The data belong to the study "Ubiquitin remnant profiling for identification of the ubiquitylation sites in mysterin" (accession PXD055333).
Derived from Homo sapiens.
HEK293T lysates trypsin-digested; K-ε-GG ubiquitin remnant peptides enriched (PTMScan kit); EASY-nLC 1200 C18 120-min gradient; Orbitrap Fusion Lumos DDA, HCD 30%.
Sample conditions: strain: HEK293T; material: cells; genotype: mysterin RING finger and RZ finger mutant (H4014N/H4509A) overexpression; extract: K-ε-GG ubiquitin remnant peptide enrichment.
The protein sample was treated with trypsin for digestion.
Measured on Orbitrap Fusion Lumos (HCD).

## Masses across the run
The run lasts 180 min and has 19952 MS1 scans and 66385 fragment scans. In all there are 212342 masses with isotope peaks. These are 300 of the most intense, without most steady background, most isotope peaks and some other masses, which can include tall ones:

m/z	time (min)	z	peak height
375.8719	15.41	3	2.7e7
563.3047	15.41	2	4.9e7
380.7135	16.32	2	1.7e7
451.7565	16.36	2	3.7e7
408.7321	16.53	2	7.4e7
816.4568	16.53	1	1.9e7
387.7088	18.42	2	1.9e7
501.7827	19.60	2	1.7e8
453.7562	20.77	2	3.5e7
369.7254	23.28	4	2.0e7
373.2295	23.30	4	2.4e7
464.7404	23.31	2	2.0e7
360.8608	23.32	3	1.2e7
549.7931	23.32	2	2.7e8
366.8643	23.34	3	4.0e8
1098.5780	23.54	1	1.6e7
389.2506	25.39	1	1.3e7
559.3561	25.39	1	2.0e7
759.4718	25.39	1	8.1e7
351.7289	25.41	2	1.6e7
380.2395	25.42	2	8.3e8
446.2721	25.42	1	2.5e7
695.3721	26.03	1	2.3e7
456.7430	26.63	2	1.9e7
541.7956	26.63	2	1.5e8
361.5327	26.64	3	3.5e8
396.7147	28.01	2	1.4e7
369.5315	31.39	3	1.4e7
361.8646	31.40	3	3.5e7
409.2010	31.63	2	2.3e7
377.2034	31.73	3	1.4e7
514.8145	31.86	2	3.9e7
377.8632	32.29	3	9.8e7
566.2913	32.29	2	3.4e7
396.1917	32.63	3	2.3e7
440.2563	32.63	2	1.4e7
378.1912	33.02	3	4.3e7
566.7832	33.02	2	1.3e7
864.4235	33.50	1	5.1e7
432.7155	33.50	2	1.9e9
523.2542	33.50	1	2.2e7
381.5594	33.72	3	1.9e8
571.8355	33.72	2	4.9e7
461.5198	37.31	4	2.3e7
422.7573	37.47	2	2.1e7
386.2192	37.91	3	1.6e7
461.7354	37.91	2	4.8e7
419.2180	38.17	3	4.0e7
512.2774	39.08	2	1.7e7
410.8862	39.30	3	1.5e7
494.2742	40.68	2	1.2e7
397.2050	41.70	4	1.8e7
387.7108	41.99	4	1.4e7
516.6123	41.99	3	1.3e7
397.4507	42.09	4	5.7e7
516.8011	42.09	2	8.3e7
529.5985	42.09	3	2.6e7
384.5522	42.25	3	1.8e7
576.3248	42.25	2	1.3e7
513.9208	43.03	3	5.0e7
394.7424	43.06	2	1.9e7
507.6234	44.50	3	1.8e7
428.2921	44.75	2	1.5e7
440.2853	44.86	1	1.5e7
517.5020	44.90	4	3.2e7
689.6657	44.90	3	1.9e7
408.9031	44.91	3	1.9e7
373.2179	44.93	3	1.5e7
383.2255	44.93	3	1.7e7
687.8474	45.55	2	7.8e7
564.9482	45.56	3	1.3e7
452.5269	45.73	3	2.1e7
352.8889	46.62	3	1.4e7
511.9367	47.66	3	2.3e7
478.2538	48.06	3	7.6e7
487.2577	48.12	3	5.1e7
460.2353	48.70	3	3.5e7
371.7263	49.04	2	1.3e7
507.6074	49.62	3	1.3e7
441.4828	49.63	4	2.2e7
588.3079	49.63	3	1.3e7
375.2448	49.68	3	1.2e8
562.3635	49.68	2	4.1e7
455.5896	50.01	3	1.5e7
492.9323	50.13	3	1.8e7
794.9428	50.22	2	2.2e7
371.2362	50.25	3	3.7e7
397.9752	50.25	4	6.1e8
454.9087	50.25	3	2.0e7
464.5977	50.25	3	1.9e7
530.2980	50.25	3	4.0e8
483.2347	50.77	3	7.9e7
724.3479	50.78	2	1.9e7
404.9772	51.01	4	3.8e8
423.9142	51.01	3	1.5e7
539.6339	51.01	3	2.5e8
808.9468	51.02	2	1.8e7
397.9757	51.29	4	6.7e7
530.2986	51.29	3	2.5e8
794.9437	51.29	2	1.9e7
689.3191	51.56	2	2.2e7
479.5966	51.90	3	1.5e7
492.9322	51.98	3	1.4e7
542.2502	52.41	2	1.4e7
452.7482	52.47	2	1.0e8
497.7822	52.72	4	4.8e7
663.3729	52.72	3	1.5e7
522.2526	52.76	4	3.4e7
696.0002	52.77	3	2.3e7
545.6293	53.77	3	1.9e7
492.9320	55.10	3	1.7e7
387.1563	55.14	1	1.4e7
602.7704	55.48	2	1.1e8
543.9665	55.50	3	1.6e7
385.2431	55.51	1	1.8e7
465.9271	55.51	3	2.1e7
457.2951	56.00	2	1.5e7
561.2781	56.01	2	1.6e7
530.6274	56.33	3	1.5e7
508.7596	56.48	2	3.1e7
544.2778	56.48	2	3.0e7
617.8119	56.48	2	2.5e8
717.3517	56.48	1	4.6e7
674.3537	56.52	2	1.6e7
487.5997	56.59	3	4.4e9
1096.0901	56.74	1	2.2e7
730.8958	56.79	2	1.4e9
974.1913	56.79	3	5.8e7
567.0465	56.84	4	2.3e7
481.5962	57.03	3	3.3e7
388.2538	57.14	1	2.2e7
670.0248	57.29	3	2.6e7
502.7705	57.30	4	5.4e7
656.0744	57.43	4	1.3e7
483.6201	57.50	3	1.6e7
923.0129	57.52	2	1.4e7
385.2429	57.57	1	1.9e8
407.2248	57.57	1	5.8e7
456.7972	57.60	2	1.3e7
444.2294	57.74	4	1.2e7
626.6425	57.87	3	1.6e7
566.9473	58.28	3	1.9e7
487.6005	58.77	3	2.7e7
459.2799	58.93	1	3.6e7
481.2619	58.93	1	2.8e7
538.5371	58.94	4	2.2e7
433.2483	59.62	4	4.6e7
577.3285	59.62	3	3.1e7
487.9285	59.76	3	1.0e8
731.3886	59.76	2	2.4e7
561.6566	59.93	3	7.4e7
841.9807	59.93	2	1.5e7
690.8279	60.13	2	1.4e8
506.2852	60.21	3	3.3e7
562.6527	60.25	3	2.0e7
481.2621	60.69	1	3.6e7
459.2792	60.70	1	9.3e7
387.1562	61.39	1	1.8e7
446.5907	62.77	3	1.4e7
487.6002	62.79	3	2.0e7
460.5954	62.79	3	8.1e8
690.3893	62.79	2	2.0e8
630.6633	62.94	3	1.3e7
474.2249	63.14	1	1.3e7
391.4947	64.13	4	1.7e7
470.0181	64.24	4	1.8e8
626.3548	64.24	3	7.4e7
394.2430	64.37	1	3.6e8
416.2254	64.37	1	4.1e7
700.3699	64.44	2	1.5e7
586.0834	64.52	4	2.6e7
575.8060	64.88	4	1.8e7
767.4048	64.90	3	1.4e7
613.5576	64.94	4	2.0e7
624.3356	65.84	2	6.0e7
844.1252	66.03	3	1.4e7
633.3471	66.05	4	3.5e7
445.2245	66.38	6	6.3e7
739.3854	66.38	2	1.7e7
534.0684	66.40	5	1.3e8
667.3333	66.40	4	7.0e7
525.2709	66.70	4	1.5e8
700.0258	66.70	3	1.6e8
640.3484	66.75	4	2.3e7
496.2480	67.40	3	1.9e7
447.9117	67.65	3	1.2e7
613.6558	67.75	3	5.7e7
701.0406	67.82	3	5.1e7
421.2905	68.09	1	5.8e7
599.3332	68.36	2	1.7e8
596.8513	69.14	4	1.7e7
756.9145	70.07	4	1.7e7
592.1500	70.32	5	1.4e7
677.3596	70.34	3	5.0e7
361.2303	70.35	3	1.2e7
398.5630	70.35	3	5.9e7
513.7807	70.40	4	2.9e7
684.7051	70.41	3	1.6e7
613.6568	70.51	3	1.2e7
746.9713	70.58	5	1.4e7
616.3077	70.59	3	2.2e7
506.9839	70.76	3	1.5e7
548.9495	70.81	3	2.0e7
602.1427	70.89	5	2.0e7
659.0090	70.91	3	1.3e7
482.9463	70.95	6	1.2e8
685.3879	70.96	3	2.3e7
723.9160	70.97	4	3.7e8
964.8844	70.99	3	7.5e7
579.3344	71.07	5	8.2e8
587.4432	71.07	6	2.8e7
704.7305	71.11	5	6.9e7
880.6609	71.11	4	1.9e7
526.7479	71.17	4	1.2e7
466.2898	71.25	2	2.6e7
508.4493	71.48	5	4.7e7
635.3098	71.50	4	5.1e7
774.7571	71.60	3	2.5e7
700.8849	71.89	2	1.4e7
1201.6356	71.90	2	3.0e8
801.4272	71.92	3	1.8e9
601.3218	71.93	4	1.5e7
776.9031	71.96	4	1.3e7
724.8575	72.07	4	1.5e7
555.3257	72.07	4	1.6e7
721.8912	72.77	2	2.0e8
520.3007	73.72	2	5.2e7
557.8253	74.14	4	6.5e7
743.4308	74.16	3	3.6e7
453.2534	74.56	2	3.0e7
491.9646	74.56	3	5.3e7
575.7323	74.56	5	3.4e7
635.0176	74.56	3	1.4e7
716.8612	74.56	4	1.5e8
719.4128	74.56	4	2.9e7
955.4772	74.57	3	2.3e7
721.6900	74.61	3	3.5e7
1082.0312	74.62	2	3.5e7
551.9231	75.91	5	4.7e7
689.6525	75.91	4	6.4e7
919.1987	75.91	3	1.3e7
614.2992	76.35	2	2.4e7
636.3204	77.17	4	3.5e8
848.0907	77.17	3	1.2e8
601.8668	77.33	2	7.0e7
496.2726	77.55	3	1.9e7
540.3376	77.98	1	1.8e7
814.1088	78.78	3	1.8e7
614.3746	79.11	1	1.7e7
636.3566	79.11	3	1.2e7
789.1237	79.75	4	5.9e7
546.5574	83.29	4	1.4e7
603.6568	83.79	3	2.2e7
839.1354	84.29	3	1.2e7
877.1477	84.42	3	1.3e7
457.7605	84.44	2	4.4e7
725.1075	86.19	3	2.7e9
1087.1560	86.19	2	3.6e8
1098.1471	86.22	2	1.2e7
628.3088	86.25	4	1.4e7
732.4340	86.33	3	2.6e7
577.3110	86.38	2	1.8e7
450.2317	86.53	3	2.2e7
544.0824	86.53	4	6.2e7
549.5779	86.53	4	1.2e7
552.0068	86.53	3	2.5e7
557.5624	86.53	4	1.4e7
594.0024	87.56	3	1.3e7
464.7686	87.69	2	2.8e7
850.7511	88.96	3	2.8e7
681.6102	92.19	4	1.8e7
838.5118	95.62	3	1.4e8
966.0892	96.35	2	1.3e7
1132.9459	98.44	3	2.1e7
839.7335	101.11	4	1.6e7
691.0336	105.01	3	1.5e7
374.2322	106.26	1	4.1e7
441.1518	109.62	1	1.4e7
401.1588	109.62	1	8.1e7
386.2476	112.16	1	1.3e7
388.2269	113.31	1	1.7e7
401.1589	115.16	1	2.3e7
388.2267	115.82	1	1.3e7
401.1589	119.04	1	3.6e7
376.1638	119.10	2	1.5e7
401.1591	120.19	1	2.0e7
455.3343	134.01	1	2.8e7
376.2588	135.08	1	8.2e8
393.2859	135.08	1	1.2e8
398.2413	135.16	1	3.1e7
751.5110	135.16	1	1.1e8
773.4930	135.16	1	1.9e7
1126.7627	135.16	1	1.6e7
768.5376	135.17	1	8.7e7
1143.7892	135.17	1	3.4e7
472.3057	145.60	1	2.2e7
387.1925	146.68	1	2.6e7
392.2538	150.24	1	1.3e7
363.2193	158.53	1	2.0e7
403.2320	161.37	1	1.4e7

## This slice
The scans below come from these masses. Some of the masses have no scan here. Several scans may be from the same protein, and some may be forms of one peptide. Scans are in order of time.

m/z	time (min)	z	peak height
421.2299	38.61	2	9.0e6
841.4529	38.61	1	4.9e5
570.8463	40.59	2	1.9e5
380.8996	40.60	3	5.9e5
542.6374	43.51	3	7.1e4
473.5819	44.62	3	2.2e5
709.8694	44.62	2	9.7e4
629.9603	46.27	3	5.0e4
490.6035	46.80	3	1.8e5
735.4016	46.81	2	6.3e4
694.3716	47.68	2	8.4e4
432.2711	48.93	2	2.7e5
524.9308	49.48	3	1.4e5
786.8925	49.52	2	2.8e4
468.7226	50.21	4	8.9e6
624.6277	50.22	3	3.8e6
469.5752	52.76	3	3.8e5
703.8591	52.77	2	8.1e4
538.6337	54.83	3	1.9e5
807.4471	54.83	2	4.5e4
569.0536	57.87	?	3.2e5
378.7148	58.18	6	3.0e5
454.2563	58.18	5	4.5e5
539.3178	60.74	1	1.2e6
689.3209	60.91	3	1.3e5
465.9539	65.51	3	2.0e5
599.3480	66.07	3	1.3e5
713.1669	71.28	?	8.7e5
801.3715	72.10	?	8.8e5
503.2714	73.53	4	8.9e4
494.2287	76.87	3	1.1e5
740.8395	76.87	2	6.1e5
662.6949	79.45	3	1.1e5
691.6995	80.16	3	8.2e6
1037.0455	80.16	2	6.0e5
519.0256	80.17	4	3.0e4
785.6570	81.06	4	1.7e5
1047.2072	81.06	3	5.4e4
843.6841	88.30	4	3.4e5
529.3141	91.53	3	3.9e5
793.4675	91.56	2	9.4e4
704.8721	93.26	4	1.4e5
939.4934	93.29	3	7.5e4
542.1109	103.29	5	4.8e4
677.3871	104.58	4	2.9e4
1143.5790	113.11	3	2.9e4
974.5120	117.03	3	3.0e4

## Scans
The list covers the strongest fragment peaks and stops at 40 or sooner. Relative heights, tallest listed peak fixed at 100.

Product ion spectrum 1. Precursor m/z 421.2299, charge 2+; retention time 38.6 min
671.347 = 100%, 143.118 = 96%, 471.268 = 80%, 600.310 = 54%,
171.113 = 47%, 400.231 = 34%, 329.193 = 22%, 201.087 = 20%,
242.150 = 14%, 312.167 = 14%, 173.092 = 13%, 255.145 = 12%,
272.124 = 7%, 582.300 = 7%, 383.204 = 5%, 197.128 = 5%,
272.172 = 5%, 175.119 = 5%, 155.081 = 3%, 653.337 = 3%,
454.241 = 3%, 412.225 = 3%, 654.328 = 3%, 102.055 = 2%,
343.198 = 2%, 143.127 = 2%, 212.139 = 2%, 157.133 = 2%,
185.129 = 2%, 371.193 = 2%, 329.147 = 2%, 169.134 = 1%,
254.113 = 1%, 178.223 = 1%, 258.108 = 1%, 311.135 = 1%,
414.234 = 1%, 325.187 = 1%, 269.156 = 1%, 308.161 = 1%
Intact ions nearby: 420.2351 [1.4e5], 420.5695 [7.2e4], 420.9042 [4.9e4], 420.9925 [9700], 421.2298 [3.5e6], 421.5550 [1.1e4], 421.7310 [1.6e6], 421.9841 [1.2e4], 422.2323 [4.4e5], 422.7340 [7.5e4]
Candidates:
* GLAEAAGPR (prob. 99%)
Explained peaks:
671.347  y7+
143.118  a2+
471.268  y5+
600.310  y6+
171.113  b2+
400.231  y4+
329.193  y3+
201.087  internal AE
242.150  b3+
312.167  y3-NH3+
173.092  internal AE-CO
255.145  y2-NH3+
272.124  internal AEA
582.300  y6-H2O+
383.204  y4-NH3+
272.172  y2+
175.119  y1+
155.081  internal GP
653.337  y7-H2O+
454.241  y5-NH3+
412.225  precursor-H2O++
102.055  imm. E
343.198  a4+
157.133  internal LA-CO
185.129  internal LA
371.193  b4+
329.147  internal EAAG
254.113  internal AEA-H2O

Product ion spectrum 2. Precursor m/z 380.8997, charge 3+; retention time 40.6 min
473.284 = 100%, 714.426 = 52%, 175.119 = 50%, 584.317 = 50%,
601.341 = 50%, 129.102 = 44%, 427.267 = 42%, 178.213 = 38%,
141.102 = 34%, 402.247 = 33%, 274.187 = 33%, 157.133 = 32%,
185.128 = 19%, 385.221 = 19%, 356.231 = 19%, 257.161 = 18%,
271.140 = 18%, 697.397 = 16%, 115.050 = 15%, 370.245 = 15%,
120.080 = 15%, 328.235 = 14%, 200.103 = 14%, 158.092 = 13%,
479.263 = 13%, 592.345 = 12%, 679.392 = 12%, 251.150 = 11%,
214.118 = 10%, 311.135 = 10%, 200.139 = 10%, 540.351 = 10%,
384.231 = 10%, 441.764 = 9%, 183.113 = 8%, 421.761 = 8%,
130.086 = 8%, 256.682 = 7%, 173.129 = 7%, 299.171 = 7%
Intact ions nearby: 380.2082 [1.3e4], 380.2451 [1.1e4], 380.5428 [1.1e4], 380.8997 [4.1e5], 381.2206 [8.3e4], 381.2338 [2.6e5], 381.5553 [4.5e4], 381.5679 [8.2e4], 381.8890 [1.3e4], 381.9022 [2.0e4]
Candidates:
* LAK(gg)LQAQVR (prob. 99%)
Explained peaks:
473.284  y4+
714.426  y6+
175.119  y1+
584.317  y5-NH3+
601.341  y5+
427.267  b3+
402.247  y3+
274.187  y2+
157.133  a2+
185.128  b2+
385.221  y3-NH3+
356.231  internal K(gg)L
257.161  y2-NH3+
697.397  y6-NH3+
328.235  internal K(gg)L-CO
200.103  internal QA
158.092  y1-NH3+
540.351  b4+
299.171  internal AQV

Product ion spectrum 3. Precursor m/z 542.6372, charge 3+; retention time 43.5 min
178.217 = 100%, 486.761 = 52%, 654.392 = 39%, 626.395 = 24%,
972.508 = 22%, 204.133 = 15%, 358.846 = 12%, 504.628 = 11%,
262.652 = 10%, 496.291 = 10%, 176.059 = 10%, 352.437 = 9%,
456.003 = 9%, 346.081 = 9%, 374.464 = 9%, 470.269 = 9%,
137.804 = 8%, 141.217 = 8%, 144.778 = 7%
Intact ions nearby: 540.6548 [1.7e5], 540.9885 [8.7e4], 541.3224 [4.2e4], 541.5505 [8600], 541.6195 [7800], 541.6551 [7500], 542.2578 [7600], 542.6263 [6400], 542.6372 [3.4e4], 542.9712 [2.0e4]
Candidates:
* RLAEALPK(gg)QSVDGK (prob. 60%)
Explained peaks:
486.761  y8++
654.392  b6+
626.395  a6+
972.508  y8+
204.133  y2+
470.269  b4+

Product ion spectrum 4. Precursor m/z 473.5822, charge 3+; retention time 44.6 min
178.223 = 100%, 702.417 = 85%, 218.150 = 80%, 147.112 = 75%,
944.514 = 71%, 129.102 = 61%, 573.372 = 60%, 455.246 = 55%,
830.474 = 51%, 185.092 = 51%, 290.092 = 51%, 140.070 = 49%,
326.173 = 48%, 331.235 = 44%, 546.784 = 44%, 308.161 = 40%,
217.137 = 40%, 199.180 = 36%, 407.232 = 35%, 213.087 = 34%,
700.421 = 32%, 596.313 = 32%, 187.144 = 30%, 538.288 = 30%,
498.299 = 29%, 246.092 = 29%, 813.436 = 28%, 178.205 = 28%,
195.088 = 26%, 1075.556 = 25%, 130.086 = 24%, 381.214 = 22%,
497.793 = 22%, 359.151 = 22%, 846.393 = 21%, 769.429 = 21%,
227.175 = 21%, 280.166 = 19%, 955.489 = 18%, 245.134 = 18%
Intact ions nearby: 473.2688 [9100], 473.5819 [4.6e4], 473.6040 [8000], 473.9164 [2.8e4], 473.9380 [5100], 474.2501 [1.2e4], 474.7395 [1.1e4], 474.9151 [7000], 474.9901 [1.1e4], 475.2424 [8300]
Candidates:
* ETIMNQEK(gg)LAK (prob. 99%)
Explained peaks:
702.417  y5+
218.150  y2+
147.112  y1+
944.514  y7+
129.102  y1-H2O+
573.372  y4+
830.474  y6+
326.173  b3-H2O+
331.235  y3+
217.137  internal IM-CO
407.232  y6-NH3++
213.087  b2-H2O+
538.288  y8++
246.092  internal MN
813.436  y6-NH3+
1075.556  y8+
130.086  y1-NH3+
245.134  internal IM

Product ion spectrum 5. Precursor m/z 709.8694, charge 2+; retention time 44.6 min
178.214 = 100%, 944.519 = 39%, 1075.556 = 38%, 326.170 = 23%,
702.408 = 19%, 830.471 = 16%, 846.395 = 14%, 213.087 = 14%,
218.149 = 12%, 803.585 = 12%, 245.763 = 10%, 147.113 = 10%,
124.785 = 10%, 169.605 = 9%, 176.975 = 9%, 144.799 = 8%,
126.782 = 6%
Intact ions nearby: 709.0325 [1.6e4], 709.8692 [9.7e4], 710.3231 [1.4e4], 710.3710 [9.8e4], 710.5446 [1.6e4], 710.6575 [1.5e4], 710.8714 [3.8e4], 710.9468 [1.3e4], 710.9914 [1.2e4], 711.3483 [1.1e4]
Same neutral mass as scan 4, at another charge and at about the same time. The peaks in common include that scan's y1+, y2+, y5+, y6+, y7+ and y8+.
Candidates:
* ETIMNQEK(gg)LAK (prob. 99%)
Explained peaks:
944.519  y7+
1075.556  y8+
326.170  b3-H2O+
702.408  y5+
830.471  y6+
213.087  b2-H2O+
218.149  y2+
147.113  y1+

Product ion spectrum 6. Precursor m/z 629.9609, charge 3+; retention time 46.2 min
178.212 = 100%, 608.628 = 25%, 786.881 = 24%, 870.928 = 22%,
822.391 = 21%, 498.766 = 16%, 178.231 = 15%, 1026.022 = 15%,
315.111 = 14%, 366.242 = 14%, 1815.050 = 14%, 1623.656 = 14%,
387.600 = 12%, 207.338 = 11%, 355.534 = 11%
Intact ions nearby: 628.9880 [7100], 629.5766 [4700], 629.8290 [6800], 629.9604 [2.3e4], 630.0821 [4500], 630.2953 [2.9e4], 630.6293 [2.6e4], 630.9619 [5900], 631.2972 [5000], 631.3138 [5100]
Candidates:
* M(ox)PASSWTDHK(gg)EALER (prob. 90%)
Explained peaks:
608.628  precursor-CH4SO+++
786.881  y12++
870.928  y14++
822.391  y13++
498.766  y7++

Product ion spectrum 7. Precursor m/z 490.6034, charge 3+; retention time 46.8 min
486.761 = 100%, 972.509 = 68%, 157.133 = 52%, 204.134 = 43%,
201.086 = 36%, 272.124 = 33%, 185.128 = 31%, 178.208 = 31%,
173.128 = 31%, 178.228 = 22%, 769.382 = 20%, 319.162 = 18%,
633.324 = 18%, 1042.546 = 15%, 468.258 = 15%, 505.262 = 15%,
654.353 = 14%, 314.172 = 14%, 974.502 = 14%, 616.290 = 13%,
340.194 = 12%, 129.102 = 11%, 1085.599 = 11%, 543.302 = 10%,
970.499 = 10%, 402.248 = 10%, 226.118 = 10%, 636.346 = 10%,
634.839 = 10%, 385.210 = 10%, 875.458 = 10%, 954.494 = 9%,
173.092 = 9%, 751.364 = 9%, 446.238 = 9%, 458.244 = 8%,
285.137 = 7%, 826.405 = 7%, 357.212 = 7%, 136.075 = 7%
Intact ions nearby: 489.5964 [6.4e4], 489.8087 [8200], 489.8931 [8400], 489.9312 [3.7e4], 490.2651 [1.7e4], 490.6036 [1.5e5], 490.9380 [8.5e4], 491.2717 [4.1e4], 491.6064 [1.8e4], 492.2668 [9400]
Candidates:
* LAEALPK(gg)QSVDGK (prob. 99%)
Explained peaks:
486.761  y8++
972.509  y8+
157.133  a2+
204.134  y2+
201.086  internal AE
272.124  internal AEA
185.128  b2+
769.382  internal PK(gg)QSVD
319.162  y3+
633.324  y6+
468.258  internal PK(gg)Q
505.262  y5+
654.353  internal PK(gg)QSV
314.172  b3+
616.290  y6-NH3+
129.102  y1-H2O+
1085.599  y9+
543.302  y9++
634.839  y11-NH3++
385.210  b4+
875.458  y7+
954.494  y8-H2O+
173.092  internal AE-CO
357.212  a4+

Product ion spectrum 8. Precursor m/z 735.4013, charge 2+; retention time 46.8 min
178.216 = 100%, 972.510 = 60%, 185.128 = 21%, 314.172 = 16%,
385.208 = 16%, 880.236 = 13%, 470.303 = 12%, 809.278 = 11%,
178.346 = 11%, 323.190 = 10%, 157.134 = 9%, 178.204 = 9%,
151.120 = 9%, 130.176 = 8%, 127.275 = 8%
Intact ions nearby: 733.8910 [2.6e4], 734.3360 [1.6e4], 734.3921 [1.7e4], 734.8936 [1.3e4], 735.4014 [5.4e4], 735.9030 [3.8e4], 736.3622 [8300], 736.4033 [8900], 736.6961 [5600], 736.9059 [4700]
Same neutral mass as scan 7, in a different charge state and at about the same time. Recurring here: scan 7's b2+, b3+, b4+ and y8+.
Candidates:
* LAEALPK(gg)QSVDGK (prob. 80%)
* LAEALPKQSVDGK(gg) (prob. 5%)
These differ only in where the modification sits.
Explained peaks (top candidate):
972.510  y8+
185.128  b2+
314.172  b3+
385.208  b4+
157.134  a2+

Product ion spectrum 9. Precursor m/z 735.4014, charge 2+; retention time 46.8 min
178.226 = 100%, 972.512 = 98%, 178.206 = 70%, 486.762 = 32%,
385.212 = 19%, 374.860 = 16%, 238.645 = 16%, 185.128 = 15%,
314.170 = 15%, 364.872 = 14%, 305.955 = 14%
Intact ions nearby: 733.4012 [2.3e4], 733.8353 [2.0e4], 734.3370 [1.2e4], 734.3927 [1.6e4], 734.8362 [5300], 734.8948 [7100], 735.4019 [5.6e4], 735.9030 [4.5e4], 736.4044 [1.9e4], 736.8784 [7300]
The same neutral mass as scan 7, at another charge and at about the same time. The peaks in common include scan 7's b2+, b3+, b4+, y8+ and y8++.
Candidates:
* LAEALPK(gg)QSVDGK (prob. 85%)
Explained peaks:
972.512  y8+
486.762  y8++
385.212  b4+
185.128  b2+
314.170  b3+

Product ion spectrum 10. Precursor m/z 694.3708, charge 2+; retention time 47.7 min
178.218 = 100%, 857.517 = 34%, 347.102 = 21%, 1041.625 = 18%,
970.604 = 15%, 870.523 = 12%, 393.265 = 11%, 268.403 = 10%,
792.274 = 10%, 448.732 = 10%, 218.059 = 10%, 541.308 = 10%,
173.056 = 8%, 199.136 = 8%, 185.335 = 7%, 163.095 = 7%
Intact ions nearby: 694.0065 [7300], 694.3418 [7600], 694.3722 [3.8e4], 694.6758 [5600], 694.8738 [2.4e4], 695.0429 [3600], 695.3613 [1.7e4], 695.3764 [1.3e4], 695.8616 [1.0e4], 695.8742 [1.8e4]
Candidates:
* C(cam)GEALGLK(gg)QAVK (prob. 70%)
* C(cam)GEALGLKQAVK(gg) (prob. 20%)
These differ only in where the modification sits.
Explained peaks (top candidate):
857.517  y7+
347.102  b3+
970.604  y8+
218.059  b2+
541.308  internal GLK(gg)Q

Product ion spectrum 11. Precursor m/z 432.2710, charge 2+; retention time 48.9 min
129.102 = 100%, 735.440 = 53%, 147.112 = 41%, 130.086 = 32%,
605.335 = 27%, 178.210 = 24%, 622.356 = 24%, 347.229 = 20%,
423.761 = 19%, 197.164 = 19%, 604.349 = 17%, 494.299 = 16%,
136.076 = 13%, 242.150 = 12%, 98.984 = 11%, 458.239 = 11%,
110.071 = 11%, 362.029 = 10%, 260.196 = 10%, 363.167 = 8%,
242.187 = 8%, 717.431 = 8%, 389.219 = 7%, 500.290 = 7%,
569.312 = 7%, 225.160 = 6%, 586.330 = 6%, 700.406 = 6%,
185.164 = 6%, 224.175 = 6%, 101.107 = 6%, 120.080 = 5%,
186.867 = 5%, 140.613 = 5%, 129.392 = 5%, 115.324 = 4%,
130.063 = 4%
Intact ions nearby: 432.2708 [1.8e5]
Candidates:
* KLQFSLK (prob. 95%)
Explained peaks:
129.102  y1-H2O+
735.440  y6+
147.112  y1+
130.086  y1-NH3+
605.335  y5-NH3+
622.356  y5+
347.229  y3+
423.761  precursor-NH3++
604.349  b5+
494.299  y4+
242.150  internal LQ
260.196  y2+
363.167  internal QFS
242.187  b2+
717.431  b6+
389.219  internal LQF
500.290  b4-NH3+
225.160  b2-NH3+
586.330  b5-H2O+
700.406  b6-NH3+
224.175  b2-H2O+
101.107  a1+
120.080  imm. F

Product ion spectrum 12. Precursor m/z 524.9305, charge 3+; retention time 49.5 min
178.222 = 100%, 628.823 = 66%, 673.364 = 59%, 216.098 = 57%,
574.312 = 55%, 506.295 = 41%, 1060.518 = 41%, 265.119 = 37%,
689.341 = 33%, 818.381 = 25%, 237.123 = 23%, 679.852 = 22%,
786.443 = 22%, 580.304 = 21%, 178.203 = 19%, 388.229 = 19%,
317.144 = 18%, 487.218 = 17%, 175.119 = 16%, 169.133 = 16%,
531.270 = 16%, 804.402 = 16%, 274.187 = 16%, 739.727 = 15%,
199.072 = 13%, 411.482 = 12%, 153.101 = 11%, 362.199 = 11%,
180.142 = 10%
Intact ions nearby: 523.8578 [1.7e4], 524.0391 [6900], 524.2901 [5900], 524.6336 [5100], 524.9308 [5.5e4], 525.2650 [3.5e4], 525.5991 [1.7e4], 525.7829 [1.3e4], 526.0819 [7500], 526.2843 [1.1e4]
Candidates:
* TNTPVK(gg)EDWNVR (prob. 99%)
Explained peaks:
628.823  y9++
216.098  b2+
574.312  y4+
1060.518  y7+
689.341  y5+
818.381  y6+
580.304  y8++
388.229  y3+
317.144  b3+
487.218  internal K(gg)ED
175.119  y1+
274.187  y2+
199.072  b2-NH3+

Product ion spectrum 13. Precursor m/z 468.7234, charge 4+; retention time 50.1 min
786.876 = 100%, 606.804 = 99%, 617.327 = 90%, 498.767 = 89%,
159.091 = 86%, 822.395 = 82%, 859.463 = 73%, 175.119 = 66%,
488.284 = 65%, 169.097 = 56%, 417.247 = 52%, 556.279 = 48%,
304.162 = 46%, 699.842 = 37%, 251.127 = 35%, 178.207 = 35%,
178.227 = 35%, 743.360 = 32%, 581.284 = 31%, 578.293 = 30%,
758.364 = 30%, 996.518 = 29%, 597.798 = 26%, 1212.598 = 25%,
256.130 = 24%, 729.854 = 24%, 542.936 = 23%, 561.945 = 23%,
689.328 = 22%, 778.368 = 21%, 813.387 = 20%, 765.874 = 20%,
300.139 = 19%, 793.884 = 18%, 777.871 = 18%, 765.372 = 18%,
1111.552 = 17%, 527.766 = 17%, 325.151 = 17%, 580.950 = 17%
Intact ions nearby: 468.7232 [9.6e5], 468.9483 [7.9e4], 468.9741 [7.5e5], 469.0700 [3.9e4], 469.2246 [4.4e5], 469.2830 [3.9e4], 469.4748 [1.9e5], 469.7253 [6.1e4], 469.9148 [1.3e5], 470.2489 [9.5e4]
Against scan 6, this peptide measures about 16.00 Da lighter. Shared peaks include that scan's y7++, y12++ and y13++.
Candidates:
* MPASSWTDHK(gg)EALER (prob. 99%)
Explained peaks:
786.876  y12++
606.804  y9++
617.327  y5+
498.767  y7++
159.091  imm. W
822.395  y13++
859.463  y6+
175.119  y1+
488.284  y4+
169.097  internal PA
417.247  y3+
556.279  y8++
304.162  y2+
699.842  y10++
743.360  y11++
581.284  y14+++ 13C
996.518  y7+
597.798  y9-H2O++
1212.598  y9+
256.130  internal PAS
778.368  y12-NH3++
813.387  y13-H2O++
300.139  b3+
777.871  y12-H2O++
1111.552  y8+
580.950  y14+++

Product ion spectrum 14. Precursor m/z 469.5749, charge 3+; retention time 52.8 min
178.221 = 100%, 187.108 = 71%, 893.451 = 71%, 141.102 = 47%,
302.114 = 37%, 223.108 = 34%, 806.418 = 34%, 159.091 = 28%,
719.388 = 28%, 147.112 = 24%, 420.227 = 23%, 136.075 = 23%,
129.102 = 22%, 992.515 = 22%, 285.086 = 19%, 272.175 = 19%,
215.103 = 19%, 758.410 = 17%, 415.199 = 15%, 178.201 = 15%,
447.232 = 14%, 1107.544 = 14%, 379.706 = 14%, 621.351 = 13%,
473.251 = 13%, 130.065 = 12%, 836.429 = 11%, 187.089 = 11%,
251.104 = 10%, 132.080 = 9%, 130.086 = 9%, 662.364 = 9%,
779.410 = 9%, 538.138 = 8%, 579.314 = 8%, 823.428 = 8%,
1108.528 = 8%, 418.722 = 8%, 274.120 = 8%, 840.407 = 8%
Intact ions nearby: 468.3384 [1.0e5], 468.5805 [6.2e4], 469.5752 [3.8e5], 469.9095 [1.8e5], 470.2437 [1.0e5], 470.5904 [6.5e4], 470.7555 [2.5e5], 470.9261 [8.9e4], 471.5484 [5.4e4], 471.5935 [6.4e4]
Candidates:
* IWDVSSGK(gg)C(cam)LK (prob. 99%)
Explained peaks:
893.451  y7+
806.418  y6+
159.091  imm. W
719.388  y5+
147.112  y1+
420.227  y3+
129.102  y1-H2O+
992.515  y8+
272.175  a2+
415.199  b3+
447.232  y7++
1107.544  y9+
130.086  y1-NH3+
662.364  y4+

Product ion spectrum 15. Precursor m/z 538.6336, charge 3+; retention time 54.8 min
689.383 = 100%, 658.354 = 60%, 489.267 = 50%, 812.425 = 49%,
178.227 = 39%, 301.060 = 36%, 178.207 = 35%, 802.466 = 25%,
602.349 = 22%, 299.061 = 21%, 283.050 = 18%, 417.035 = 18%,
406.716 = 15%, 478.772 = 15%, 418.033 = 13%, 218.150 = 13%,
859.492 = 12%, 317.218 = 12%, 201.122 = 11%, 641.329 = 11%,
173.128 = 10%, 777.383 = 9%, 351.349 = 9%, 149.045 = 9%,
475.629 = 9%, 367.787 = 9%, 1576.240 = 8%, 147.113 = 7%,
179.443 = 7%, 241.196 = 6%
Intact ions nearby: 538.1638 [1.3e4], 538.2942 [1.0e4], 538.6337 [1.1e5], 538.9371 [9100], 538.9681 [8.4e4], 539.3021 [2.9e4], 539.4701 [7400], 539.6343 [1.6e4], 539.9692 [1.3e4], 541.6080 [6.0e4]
Candidates:
* IK(gg)STNPGISIGDVAK (prob. 99%)
Explained peaks:
689.383  y7+
658.354  b5+
489.267  y5+
812.425  b7+
802.466  y8+
602.349  y6+
406.716  b7++
478.772  y10++
218.150  y2+
859.492  y9+
317.218  y3+
201.122  y2-NH3+
641.329  b5-NH3+
147.113  y1+

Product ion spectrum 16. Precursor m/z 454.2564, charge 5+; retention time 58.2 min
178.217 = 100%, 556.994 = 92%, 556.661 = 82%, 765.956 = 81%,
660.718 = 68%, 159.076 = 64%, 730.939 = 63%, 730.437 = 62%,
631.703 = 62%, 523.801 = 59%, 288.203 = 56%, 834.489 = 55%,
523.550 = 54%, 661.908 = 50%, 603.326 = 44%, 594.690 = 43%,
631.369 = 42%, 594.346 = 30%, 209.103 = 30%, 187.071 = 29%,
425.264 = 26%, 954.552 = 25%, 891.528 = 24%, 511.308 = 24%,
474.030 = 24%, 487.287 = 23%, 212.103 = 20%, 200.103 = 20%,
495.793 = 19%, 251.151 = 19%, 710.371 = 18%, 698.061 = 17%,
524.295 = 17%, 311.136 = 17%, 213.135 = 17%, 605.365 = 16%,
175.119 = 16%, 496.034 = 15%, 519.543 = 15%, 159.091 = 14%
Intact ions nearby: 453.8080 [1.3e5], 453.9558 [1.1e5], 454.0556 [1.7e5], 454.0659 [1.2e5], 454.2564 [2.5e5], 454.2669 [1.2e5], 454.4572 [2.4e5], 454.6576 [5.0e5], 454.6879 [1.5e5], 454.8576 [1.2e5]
Candidates:
* TGEAQIHAHLVRPYVGIHLR (prob. 99%)
Explained peaks:
556.994  y14+++ 13C
556.661  y14+++
765.956  y13++
660.718  y17+++
159.076  b2+
730.939  y12++ 13C
730.437  y12++
288.203  y2+
834.489  y14++
661.908  y11++
594.346  y15+++
209.103  internal HA
187.071  internal GE
425.264  y3+
954.552  y8+
487.287  y12+++
200.103  internal AQ
251.151  internal IH
213.135  y3++
605.365  y10++
175.119  y1+

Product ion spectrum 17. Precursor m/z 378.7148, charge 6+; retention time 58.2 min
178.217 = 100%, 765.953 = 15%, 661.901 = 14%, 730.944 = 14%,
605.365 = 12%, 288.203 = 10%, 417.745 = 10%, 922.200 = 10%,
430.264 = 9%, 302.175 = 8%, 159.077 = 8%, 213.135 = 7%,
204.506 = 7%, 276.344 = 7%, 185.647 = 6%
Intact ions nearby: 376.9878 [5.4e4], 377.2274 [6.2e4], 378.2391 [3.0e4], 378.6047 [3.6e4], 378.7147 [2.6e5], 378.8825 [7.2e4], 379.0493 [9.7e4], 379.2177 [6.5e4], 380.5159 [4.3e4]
Same neutral mass as scan 16, at another charge and at about the same time. Shared peaks include that scan's b2+, y2+, y3++, y10++, y11++ and y13++.
Candidates:
* TGEAQIHAHLVRPYVGIHLR (prob. 90%)
Explained peaks:
765.953  y13++
661.901  y11++
605.365  y10++
288.203  y2+
159.077  b2+
213.135  y3++

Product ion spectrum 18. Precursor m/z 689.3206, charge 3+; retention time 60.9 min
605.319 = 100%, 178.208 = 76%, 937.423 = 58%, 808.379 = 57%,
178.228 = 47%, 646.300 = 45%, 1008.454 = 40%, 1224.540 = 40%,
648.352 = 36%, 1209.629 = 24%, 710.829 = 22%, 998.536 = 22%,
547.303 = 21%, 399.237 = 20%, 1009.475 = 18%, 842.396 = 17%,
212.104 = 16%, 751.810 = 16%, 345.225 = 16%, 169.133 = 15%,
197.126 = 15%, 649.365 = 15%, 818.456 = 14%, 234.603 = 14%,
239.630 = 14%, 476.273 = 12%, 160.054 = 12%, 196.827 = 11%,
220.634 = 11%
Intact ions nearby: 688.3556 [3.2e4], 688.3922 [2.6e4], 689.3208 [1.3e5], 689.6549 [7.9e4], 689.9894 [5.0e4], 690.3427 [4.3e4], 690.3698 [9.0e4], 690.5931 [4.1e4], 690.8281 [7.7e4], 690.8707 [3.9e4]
Candidates:
* SC(cam)K(gg)GVPVSEAEC(cam)TAMGLR (prob. 99%)
Explained peaks:
937.423  y8+
808.379  y7+
646.300  b5+
1008.454  y9+
1224.540  y11+
648.352  y6+
710.829  y13++
547.303  y5+
399.237  internal K(gg)GV
751.810  b13-NH3++
345.225  y3+
476.273  y4+

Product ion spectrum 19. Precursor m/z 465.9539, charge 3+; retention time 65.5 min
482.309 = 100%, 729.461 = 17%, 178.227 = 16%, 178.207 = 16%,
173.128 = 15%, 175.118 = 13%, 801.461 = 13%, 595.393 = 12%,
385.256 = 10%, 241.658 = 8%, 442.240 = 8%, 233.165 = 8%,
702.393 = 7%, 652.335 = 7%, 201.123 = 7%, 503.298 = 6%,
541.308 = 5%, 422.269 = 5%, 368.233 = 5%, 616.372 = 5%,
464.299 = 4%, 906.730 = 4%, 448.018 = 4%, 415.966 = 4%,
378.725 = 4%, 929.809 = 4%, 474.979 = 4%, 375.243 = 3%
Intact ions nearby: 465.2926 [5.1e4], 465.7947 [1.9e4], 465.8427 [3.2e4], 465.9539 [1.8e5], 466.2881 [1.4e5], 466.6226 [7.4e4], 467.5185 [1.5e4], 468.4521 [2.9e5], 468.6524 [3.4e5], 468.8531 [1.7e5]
Candidates:
* FLK(gg)AQVLPPLR (prob. 99%)
Explained peaks:
482.309  y4+
175.118  y1+
801.461  b6+
595.393  y5+
385.256  y3+
241.658  y4++
442.240  internal K(gg)AQ
233.165  a2+
702.393  b5+
503.298  b3+
541.308  internal K(gg)AQV
368.233  y3-NH3+
464.299  y4-H2O+

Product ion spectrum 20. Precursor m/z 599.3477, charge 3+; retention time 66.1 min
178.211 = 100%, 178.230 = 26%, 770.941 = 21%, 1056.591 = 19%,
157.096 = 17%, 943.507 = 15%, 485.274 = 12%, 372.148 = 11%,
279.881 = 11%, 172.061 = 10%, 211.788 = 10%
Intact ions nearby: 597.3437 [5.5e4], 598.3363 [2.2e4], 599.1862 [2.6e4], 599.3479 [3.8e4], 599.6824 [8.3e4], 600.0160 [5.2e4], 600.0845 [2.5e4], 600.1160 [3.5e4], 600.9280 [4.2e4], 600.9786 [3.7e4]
Candidates:
* GVVGGVTGIITK(gg)PVEGAK (prob. 50%)
* GVVGGVTGIITKPVEGAK(gg) (prob. 10%)
These differ only in where the modification sits.
Explained peaks (top candidate):
770.941  y15++
1056.591  y9+
157.096  b2+
943.507  y8+
485.274  y5-H2O+

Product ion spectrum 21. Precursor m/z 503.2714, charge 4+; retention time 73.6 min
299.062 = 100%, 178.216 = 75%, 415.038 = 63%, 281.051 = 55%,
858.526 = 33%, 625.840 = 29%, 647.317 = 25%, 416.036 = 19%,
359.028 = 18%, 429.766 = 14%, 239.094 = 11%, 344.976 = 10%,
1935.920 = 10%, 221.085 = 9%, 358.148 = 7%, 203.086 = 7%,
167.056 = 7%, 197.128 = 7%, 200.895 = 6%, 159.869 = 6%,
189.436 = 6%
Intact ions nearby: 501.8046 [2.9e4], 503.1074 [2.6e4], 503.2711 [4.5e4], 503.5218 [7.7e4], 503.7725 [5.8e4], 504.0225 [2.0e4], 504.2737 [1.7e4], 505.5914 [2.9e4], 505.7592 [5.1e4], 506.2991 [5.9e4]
Candidates:
* K(gg)FGEAIGMGFPVKVPYR (prob. 60%)
Explained peaks:
858.526  y7+
625.840  y11++
647.317  b5+
429.766  y7++

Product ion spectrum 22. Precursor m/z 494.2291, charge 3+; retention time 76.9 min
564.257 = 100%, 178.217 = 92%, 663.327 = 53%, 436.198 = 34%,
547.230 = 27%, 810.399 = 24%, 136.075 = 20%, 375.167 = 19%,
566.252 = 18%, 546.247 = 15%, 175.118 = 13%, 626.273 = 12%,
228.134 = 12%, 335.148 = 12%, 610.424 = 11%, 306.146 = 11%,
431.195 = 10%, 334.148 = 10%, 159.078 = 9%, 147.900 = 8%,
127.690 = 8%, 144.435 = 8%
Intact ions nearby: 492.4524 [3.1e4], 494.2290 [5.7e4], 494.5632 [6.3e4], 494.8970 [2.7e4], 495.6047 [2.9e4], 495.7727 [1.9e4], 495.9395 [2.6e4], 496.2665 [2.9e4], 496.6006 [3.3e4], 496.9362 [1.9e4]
Candidates:
* MSAYAFFVQTC(cam)R (prob. 99%)
Explained peaks:
564.257  y4+
663.327  y5+
436.198  y3+
547.230  y4-NH3+
810.399  y6+
136.075  imm. Y
546.247  y4-H2O+
175.118  y1+
228.134  internal VQ
335.148  y2+
306.146  internal AYA
159.078  internal SA

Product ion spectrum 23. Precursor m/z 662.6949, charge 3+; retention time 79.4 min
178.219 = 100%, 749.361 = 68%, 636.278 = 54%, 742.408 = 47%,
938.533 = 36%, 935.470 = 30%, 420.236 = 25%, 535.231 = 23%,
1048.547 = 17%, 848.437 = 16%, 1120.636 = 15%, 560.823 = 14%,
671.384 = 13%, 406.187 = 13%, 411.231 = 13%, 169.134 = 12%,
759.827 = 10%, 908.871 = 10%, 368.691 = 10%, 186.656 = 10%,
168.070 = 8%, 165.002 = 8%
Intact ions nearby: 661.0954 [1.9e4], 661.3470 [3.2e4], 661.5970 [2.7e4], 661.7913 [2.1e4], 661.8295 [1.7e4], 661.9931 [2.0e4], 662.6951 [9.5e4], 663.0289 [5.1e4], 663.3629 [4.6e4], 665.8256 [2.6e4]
Candidates:
* LK(gg)ESVAPVLSVLTEC(cam)AR (prob. 99%)
Explained peaks:
749.361  y6+
636.278  y5+
742.408  b6+
938.533  b8+
935.470  y8+
420.236  b7++
535.231  y4+
1048.547  y9+
848.437  y7+
1120.636  b10-H2O+
560.823  b10-H2O++
406.187  y3+
411.231  b7-H2O++

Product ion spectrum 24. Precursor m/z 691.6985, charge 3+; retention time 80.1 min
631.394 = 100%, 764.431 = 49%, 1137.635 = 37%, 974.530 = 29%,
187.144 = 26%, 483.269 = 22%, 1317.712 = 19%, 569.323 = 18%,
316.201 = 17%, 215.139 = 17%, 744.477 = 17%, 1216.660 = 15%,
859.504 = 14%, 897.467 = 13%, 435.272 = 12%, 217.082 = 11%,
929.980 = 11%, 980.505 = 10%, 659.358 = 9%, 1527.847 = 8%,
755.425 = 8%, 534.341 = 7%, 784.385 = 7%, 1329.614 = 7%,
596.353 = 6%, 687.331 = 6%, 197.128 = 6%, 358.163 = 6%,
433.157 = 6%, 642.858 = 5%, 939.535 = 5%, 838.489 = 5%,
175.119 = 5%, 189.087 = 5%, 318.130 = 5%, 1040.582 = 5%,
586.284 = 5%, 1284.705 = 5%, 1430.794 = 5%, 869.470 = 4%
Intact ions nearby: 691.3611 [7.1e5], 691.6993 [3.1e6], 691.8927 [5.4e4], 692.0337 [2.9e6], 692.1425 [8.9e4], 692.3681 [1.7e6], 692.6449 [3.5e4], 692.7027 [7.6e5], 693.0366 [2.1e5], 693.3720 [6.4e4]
Candidates:
* ITSDEPLTK(gg)DDIPVFLR (prob. 99%)
Explained peaks:
631.394  y5+
764.431  y12++
974.530  y8+
187.144  a2+
1317.712  y10+
316.201  y5++
215.139  b2+
744.477  y6+
1216.660  y9+
859.504  y7+
435.272  y3+
929.980  y15++
980.505  y16++
659.358  y10++
1527.847  y12+
755.425  y12-H2O++
534.341  y4+
784.385  internal PLTK(gg)DD
1329.614  b11+
197.128  b2-H2O+
433.157  internal TSDE
175.119  y1+
189.087  internal TS
586.284  internal K(gg)DDI
1430.794  y11+

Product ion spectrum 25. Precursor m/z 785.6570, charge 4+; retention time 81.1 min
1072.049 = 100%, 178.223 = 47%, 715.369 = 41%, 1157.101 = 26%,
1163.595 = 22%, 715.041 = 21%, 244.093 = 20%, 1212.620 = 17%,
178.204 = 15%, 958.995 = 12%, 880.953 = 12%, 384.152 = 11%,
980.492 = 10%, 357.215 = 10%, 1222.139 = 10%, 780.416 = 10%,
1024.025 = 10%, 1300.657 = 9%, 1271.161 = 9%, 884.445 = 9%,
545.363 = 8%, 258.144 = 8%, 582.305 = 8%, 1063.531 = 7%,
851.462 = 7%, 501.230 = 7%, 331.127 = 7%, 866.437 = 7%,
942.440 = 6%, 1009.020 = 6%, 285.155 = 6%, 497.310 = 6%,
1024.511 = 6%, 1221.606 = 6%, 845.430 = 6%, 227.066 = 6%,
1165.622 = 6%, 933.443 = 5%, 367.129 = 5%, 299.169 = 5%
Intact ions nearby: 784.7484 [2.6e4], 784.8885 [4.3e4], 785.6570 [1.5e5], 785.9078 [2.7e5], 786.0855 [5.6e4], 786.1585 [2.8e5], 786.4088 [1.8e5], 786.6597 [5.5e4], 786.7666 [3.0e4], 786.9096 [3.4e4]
Candidates:
* DQSAVVVQGLPEGVAFK(gg)HPENYDLATLK (prob. 90%)
Explained peaks:
1072.049  y18++
715.369  y18+++ 13C
1157.101  y20++
1163.595  y10+
715.041  y18+++
244.093  b2+
1212.620  y21-NH3++
958.995  y16++
880.953  y14++
384.152  b4-H2O+
980.492  b10-NH3+
357.215  internal SAVV
1300.657  y11+
884.445  b9+
545.363  y5+
258.144  internal SAV
582.305  y10++
1063.531  y18-NH3++
501.230  b5+
331.127  b3+
866.437  b9-H2O+
285.155  internal VQG
845.430  y13++
227.066  b2-NH3+

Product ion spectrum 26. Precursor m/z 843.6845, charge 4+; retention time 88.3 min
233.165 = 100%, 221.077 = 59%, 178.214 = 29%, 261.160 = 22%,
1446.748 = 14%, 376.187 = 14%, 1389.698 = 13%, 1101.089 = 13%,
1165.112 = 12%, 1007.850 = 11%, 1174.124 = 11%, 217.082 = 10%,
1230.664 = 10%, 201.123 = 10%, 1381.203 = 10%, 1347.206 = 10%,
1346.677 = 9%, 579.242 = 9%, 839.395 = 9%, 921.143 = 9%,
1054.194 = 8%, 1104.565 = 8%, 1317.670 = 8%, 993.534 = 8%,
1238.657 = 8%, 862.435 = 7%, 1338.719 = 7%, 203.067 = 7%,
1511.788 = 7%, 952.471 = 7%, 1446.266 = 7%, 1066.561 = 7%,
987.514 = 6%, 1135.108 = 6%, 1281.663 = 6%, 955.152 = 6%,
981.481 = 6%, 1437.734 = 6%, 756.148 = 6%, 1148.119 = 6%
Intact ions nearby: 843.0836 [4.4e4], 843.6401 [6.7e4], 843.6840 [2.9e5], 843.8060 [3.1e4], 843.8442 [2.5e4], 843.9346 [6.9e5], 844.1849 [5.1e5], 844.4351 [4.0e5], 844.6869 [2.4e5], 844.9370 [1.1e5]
Candidates:
* FIDTSQFILNRLEQTQK(gg)SKPVFSESLSD (prob. 35%)
* FIDTSQFILNRLEQTQKSK(gg)PVFSESLSD (prob. 25%)
These differ only in where the modification sits.
Explained peaks (top candidate):
233.165  a2+
221.077  y2+
261.160  b2+
376.187  b3+
217.082  internal DT
201.123  internal SL
839.395  b7+
203.067  y2-H2O+
952.471  b8+
1437.734  y12+

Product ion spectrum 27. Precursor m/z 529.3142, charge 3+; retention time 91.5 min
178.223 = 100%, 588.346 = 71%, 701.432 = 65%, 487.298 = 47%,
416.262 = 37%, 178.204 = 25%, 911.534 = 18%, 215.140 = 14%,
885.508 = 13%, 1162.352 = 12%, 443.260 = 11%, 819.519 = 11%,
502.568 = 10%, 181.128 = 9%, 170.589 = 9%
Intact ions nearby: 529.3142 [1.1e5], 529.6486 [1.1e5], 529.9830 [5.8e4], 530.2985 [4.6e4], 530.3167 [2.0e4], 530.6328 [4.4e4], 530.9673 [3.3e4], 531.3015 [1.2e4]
Candidates:
* ESLK(gg)SLILTALQR (prob. 90%)
Explained peaks:
588.346  y5+
701.432  y6+
487.298  y4+
416.262  y3+
215.140  internal LT
885.508  b7+
443.260  b7++

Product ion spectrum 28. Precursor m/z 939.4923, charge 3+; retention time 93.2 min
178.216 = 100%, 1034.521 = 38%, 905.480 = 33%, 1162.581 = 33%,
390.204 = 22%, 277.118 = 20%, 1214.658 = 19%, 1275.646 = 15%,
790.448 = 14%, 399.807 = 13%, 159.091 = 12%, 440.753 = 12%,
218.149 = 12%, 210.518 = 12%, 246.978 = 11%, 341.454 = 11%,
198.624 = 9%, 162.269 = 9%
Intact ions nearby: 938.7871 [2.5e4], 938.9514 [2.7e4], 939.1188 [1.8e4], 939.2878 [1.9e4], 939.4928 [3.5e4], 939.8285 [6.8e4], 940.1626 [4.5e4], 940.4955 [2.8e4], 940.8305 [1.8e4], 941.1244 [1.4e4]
Candidates:
* EFLLIFHK(gg)AAAGELQEDSGLMALAK (prob. 90%)
Explained peaks:
1034.521  y10+
905.480  y9+
1162.581  y11+
390.204  b3+
277.118  b2+
1275.646  y12+
790.448  y8+
218.149  y2+

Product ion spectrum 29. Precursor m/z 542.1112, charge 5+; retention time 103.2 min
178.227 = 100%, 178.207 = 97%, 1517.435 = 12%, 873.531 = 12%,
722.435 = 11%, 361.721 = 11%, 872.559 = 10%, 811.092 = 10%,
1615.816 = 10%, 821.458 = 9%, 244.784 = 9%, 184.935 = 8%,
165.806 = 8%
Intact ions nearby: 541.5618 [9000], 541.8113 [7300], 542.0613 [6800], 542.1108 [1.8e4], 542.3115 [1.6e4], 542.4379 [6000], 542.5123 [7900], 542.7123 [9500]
Candidates:
* FPETYHHVLHSLLLAIIPHVTIR (prob. 60%)
Explained peaks:
722.435  y6+
361.721  y6++
821.458  y21+++

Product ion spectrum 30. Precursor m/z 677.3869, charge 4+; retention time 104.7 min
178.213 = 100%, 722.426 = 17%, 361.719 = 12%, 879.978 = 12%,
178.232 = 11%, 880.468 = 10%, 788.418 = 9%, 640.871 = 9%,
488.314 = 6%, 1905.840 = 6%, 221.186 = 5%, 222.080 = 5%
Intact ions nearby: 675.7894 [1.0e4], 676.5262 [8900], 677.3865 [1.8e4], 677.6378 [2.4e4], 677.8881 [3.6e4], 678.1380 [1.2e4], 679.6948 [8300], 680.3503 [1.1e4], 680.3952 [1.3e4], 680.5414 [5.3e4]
Candidates:
* FPETYHHVLHSLLLAIIPHVTIR (prob. 60%)
Explained peaks:
722.426  y6+
361.719  y6++
879.978  b15++
488.314  y4+

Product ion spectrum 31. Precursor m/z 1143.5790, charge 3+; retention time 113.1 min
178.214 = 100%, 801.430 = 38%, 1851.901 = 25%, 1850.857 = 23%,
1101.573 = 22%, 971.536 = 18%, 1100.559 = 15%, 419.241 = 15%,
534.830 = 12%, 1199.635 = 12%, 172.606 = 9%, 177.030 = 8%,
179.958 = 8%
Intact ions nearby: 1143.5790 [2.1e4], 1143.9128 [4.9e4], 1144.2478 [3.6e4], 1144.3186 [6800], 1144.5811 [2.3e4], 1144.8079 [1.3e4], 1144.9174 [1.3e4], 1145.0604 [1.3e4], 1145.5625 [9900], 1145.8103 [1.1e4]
Candidates:
* QAVK(gg)VPFALFESFPEDFYVEGLPEGVPFR (prob. 60%)
Explained peaks:
801.430  y7+
971.536  y9+
1100.559  y10+
419.241  y3+
1199.635  y11+

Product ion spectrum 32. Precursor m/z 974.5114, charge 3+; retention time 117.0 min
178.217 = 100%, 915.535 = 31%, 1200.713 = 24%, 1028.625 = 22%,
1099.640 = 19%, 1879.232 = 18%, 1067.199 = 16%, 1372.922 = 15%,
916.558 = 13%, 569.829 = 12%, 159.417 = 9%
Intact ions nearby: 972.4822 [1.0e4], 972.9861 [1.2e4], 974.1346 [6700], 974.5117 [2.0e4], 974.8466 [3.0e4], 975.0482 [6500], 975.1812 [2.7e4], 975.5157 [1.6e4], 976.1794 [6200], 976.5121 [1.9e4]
Candidates:
* AVSGASAGDYSDAIETLLTAIAVIK(gg)QSR (prob. 60%)
Explained peaks:
915.535  y7+
1200.713  y10+
1028.625  y8+
1099.640  y9+

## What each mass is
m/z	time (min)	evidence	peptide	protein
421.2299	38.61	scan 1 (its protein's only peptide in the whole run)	GLAEAAGPR	FAM174A (rests on one peptide)
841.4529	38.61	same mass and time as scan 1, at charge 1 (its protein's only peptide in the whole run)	GLAEAAGPR	FAM174A (rests on one peptide)
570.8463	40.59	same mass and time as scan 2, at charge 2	LAK(gg)LQAQVR	BTF3 (or a close relative)
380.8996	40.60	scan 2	LAK(gg)LQAQVR	BTF3 (or a close relative)
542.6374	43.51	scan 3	RLAEALPK(gg)QSVDGK (uncertain)	BTF3, if the peptide is right
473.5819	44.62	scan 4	ETIMNQEK(gg)LAK	BTF3
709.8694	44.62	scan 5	ETIMNQEK(gg)LAK	BTF3
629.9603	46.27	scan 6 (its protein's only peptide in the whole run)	M(ox)PASSWTDHK(gg)EALER	CTXN1 (rests on one peptide)
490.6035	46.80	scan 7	LAEALPK(gg)QSVDGK	BTF3
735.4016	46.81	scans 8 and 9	LAEALPK(gg)QSVDGK	BTF3
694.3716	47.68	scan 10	C(cam)GEALGLK(gg)QAVK (site uncertain)	GTF2I
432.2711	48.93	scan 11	KLQFSLK	BTF3
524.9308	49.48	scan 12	TNTPVK(gg)EDWNVR	GTF2I
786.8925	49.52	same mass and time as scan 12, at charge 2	TNTPVK(gg)EDWNVR	GTF2I
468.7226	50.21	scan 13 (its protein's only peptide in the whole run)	MPASSWTDHK(gg)EALER	CTXN1 (rests on one peptide)
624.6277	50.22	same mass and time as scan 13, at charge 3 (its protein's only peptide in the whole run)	MPASSWTDHK(gg)EALER	CTXN1 (rests on one peptide)
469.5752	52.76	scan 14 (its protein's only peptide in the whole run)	IWDVSSGK(gg)C(cam)LK	WDR5 (rests on one peptide)
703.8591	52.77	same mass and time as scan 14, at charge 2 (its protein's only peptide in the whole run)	IWDVSSGK(gg)C(cam)LK	WDR5 (rests on one peptide)
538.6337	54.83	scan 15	IK(gg)STNPGISIGDVAK	HMGB3
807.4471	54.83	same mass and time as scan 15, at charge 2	IK(gg)STNPGISIGDVAK	HMGB3
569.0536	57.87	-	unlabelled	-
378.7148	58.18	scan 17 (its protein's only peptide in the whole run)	TGEAQIHAHLVRPYVGIHLR	POFUT1 (rests on one peptide)
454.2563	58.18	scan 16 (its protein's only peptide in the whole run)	TGEAQIHAHLVRPYVGIHLR	POFUT1 (rests on one peptide)
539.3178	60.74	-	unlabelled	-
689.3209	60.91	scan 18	SC(cam)K(gg)GVPVSEAEC(cam)TAMGLR	MTARC1 (or a close relative)
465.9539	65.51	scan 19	FLK(gg)AQVLPPLR	RIC8A
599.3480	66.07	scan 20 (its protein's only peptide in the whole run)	GVVGGVTGIITK(gg)PVEGAK (only a guess)	VPS13C, if the peptide is right (rests on one peptide)
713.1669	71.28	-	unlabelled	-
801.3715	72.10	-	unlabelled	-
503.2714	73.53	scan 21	K(gg)FGEAIGMGFPVKVPYR (uncertain)	GTF2I, if the peptide is right
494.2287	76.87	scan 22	MSAYAFFVQTC(cam)R	HMGB3
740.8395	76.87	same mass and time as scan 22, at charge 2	MSAYAFFVQTC(cam)R	HMGB3
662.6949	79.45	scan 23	LK(gg)ESVAPVLSVLTEC(cam)AR	RIC8A
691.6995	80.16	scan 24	ITSDEPLTK(gg)DDIPVFLR	ATXN10
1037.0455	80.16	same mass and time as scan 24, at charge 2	ITSDEPLTK(gg)DDIPVFLR	ATXN10
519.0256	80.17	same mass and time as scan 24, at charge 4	ITSDEPLTK(gg)DDIPVFLR	ATXN10
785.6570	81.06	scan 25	DQSAVVVQGLPEGVAFK(gg)HPENYDLATLK	GTF2I
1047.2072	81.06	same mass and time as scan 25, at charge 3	DQSAVVVQGLPEGVAFK(gg)HPENYDLATLK	GTF2I
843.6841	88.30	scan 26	FIDTSQFILNRLEQTQK(gg)SKPVFSESLSD (only a guess)	TIMM8A, if the peptide is right
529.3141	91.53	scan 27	ESLK(gg)SLILTALQR	IPO4
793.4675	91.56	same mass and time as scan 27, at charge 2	ESLK(gg)SLILTALQR	IPO4
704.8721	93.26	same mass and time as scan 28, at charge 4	EFLLIFHK(gg)AAAGELQEDSGLMALAK	EFHD1
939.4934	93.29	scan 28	EFLLIFHK(gg)AAAGELQEDSGLMALAK	EFHD1
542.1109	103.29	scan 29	FPETYHHVLHSLLLAIIPHVTIR (uncertain)	DOCK11, if the peptide is right
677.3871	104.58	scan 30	FPETYHHVLHSLLLAIIPHVTIR (uncertain)	DOCK11, if the peptide is right
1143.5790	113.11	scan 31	QAVK(gg)VPFALFESFPEDFYVEGLPEGVPFR (uncertain)	GTF2I, if the peptide is right
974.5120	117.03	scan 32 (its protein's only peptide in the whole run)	AVSGASAGDYSDAIETLLTAIAVIK(gg)QSR (uncertain)	CPSF7, if the peptide is right (rests on one peptide)

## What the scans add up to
- Scans 2, 4, 5, 7, 8, 9 and 11: 4 peptides of Transcription factor BTF3 (BTF3, P20290). These scans cover residues 47-63, 87-93 and 165-177 of its 206 residues. 1 of the peptides could also come from a close relative. Scan 3 may belong here too.
- Scans 10, 12 and 25: 3 peptides of General transcription factor II-I (GTF2I, P78347). These scans cover residues 144-171, 556-567 and 745-756 of its 998 residues. Scans 21 and 31 may belong here too.
- Scans 15 and 22: 2 peptides of High mobility group protein B3 (HMGB3, O15347). These scans cover residues 13-24 and 111-125 of its 200 residues.
- Scans 19 and 23: 2 peptides of Chaperone Ric-8A (RIC8A, Q9NPQ8). These scans cover residues 327-343 and 351-361 of its 531 residues.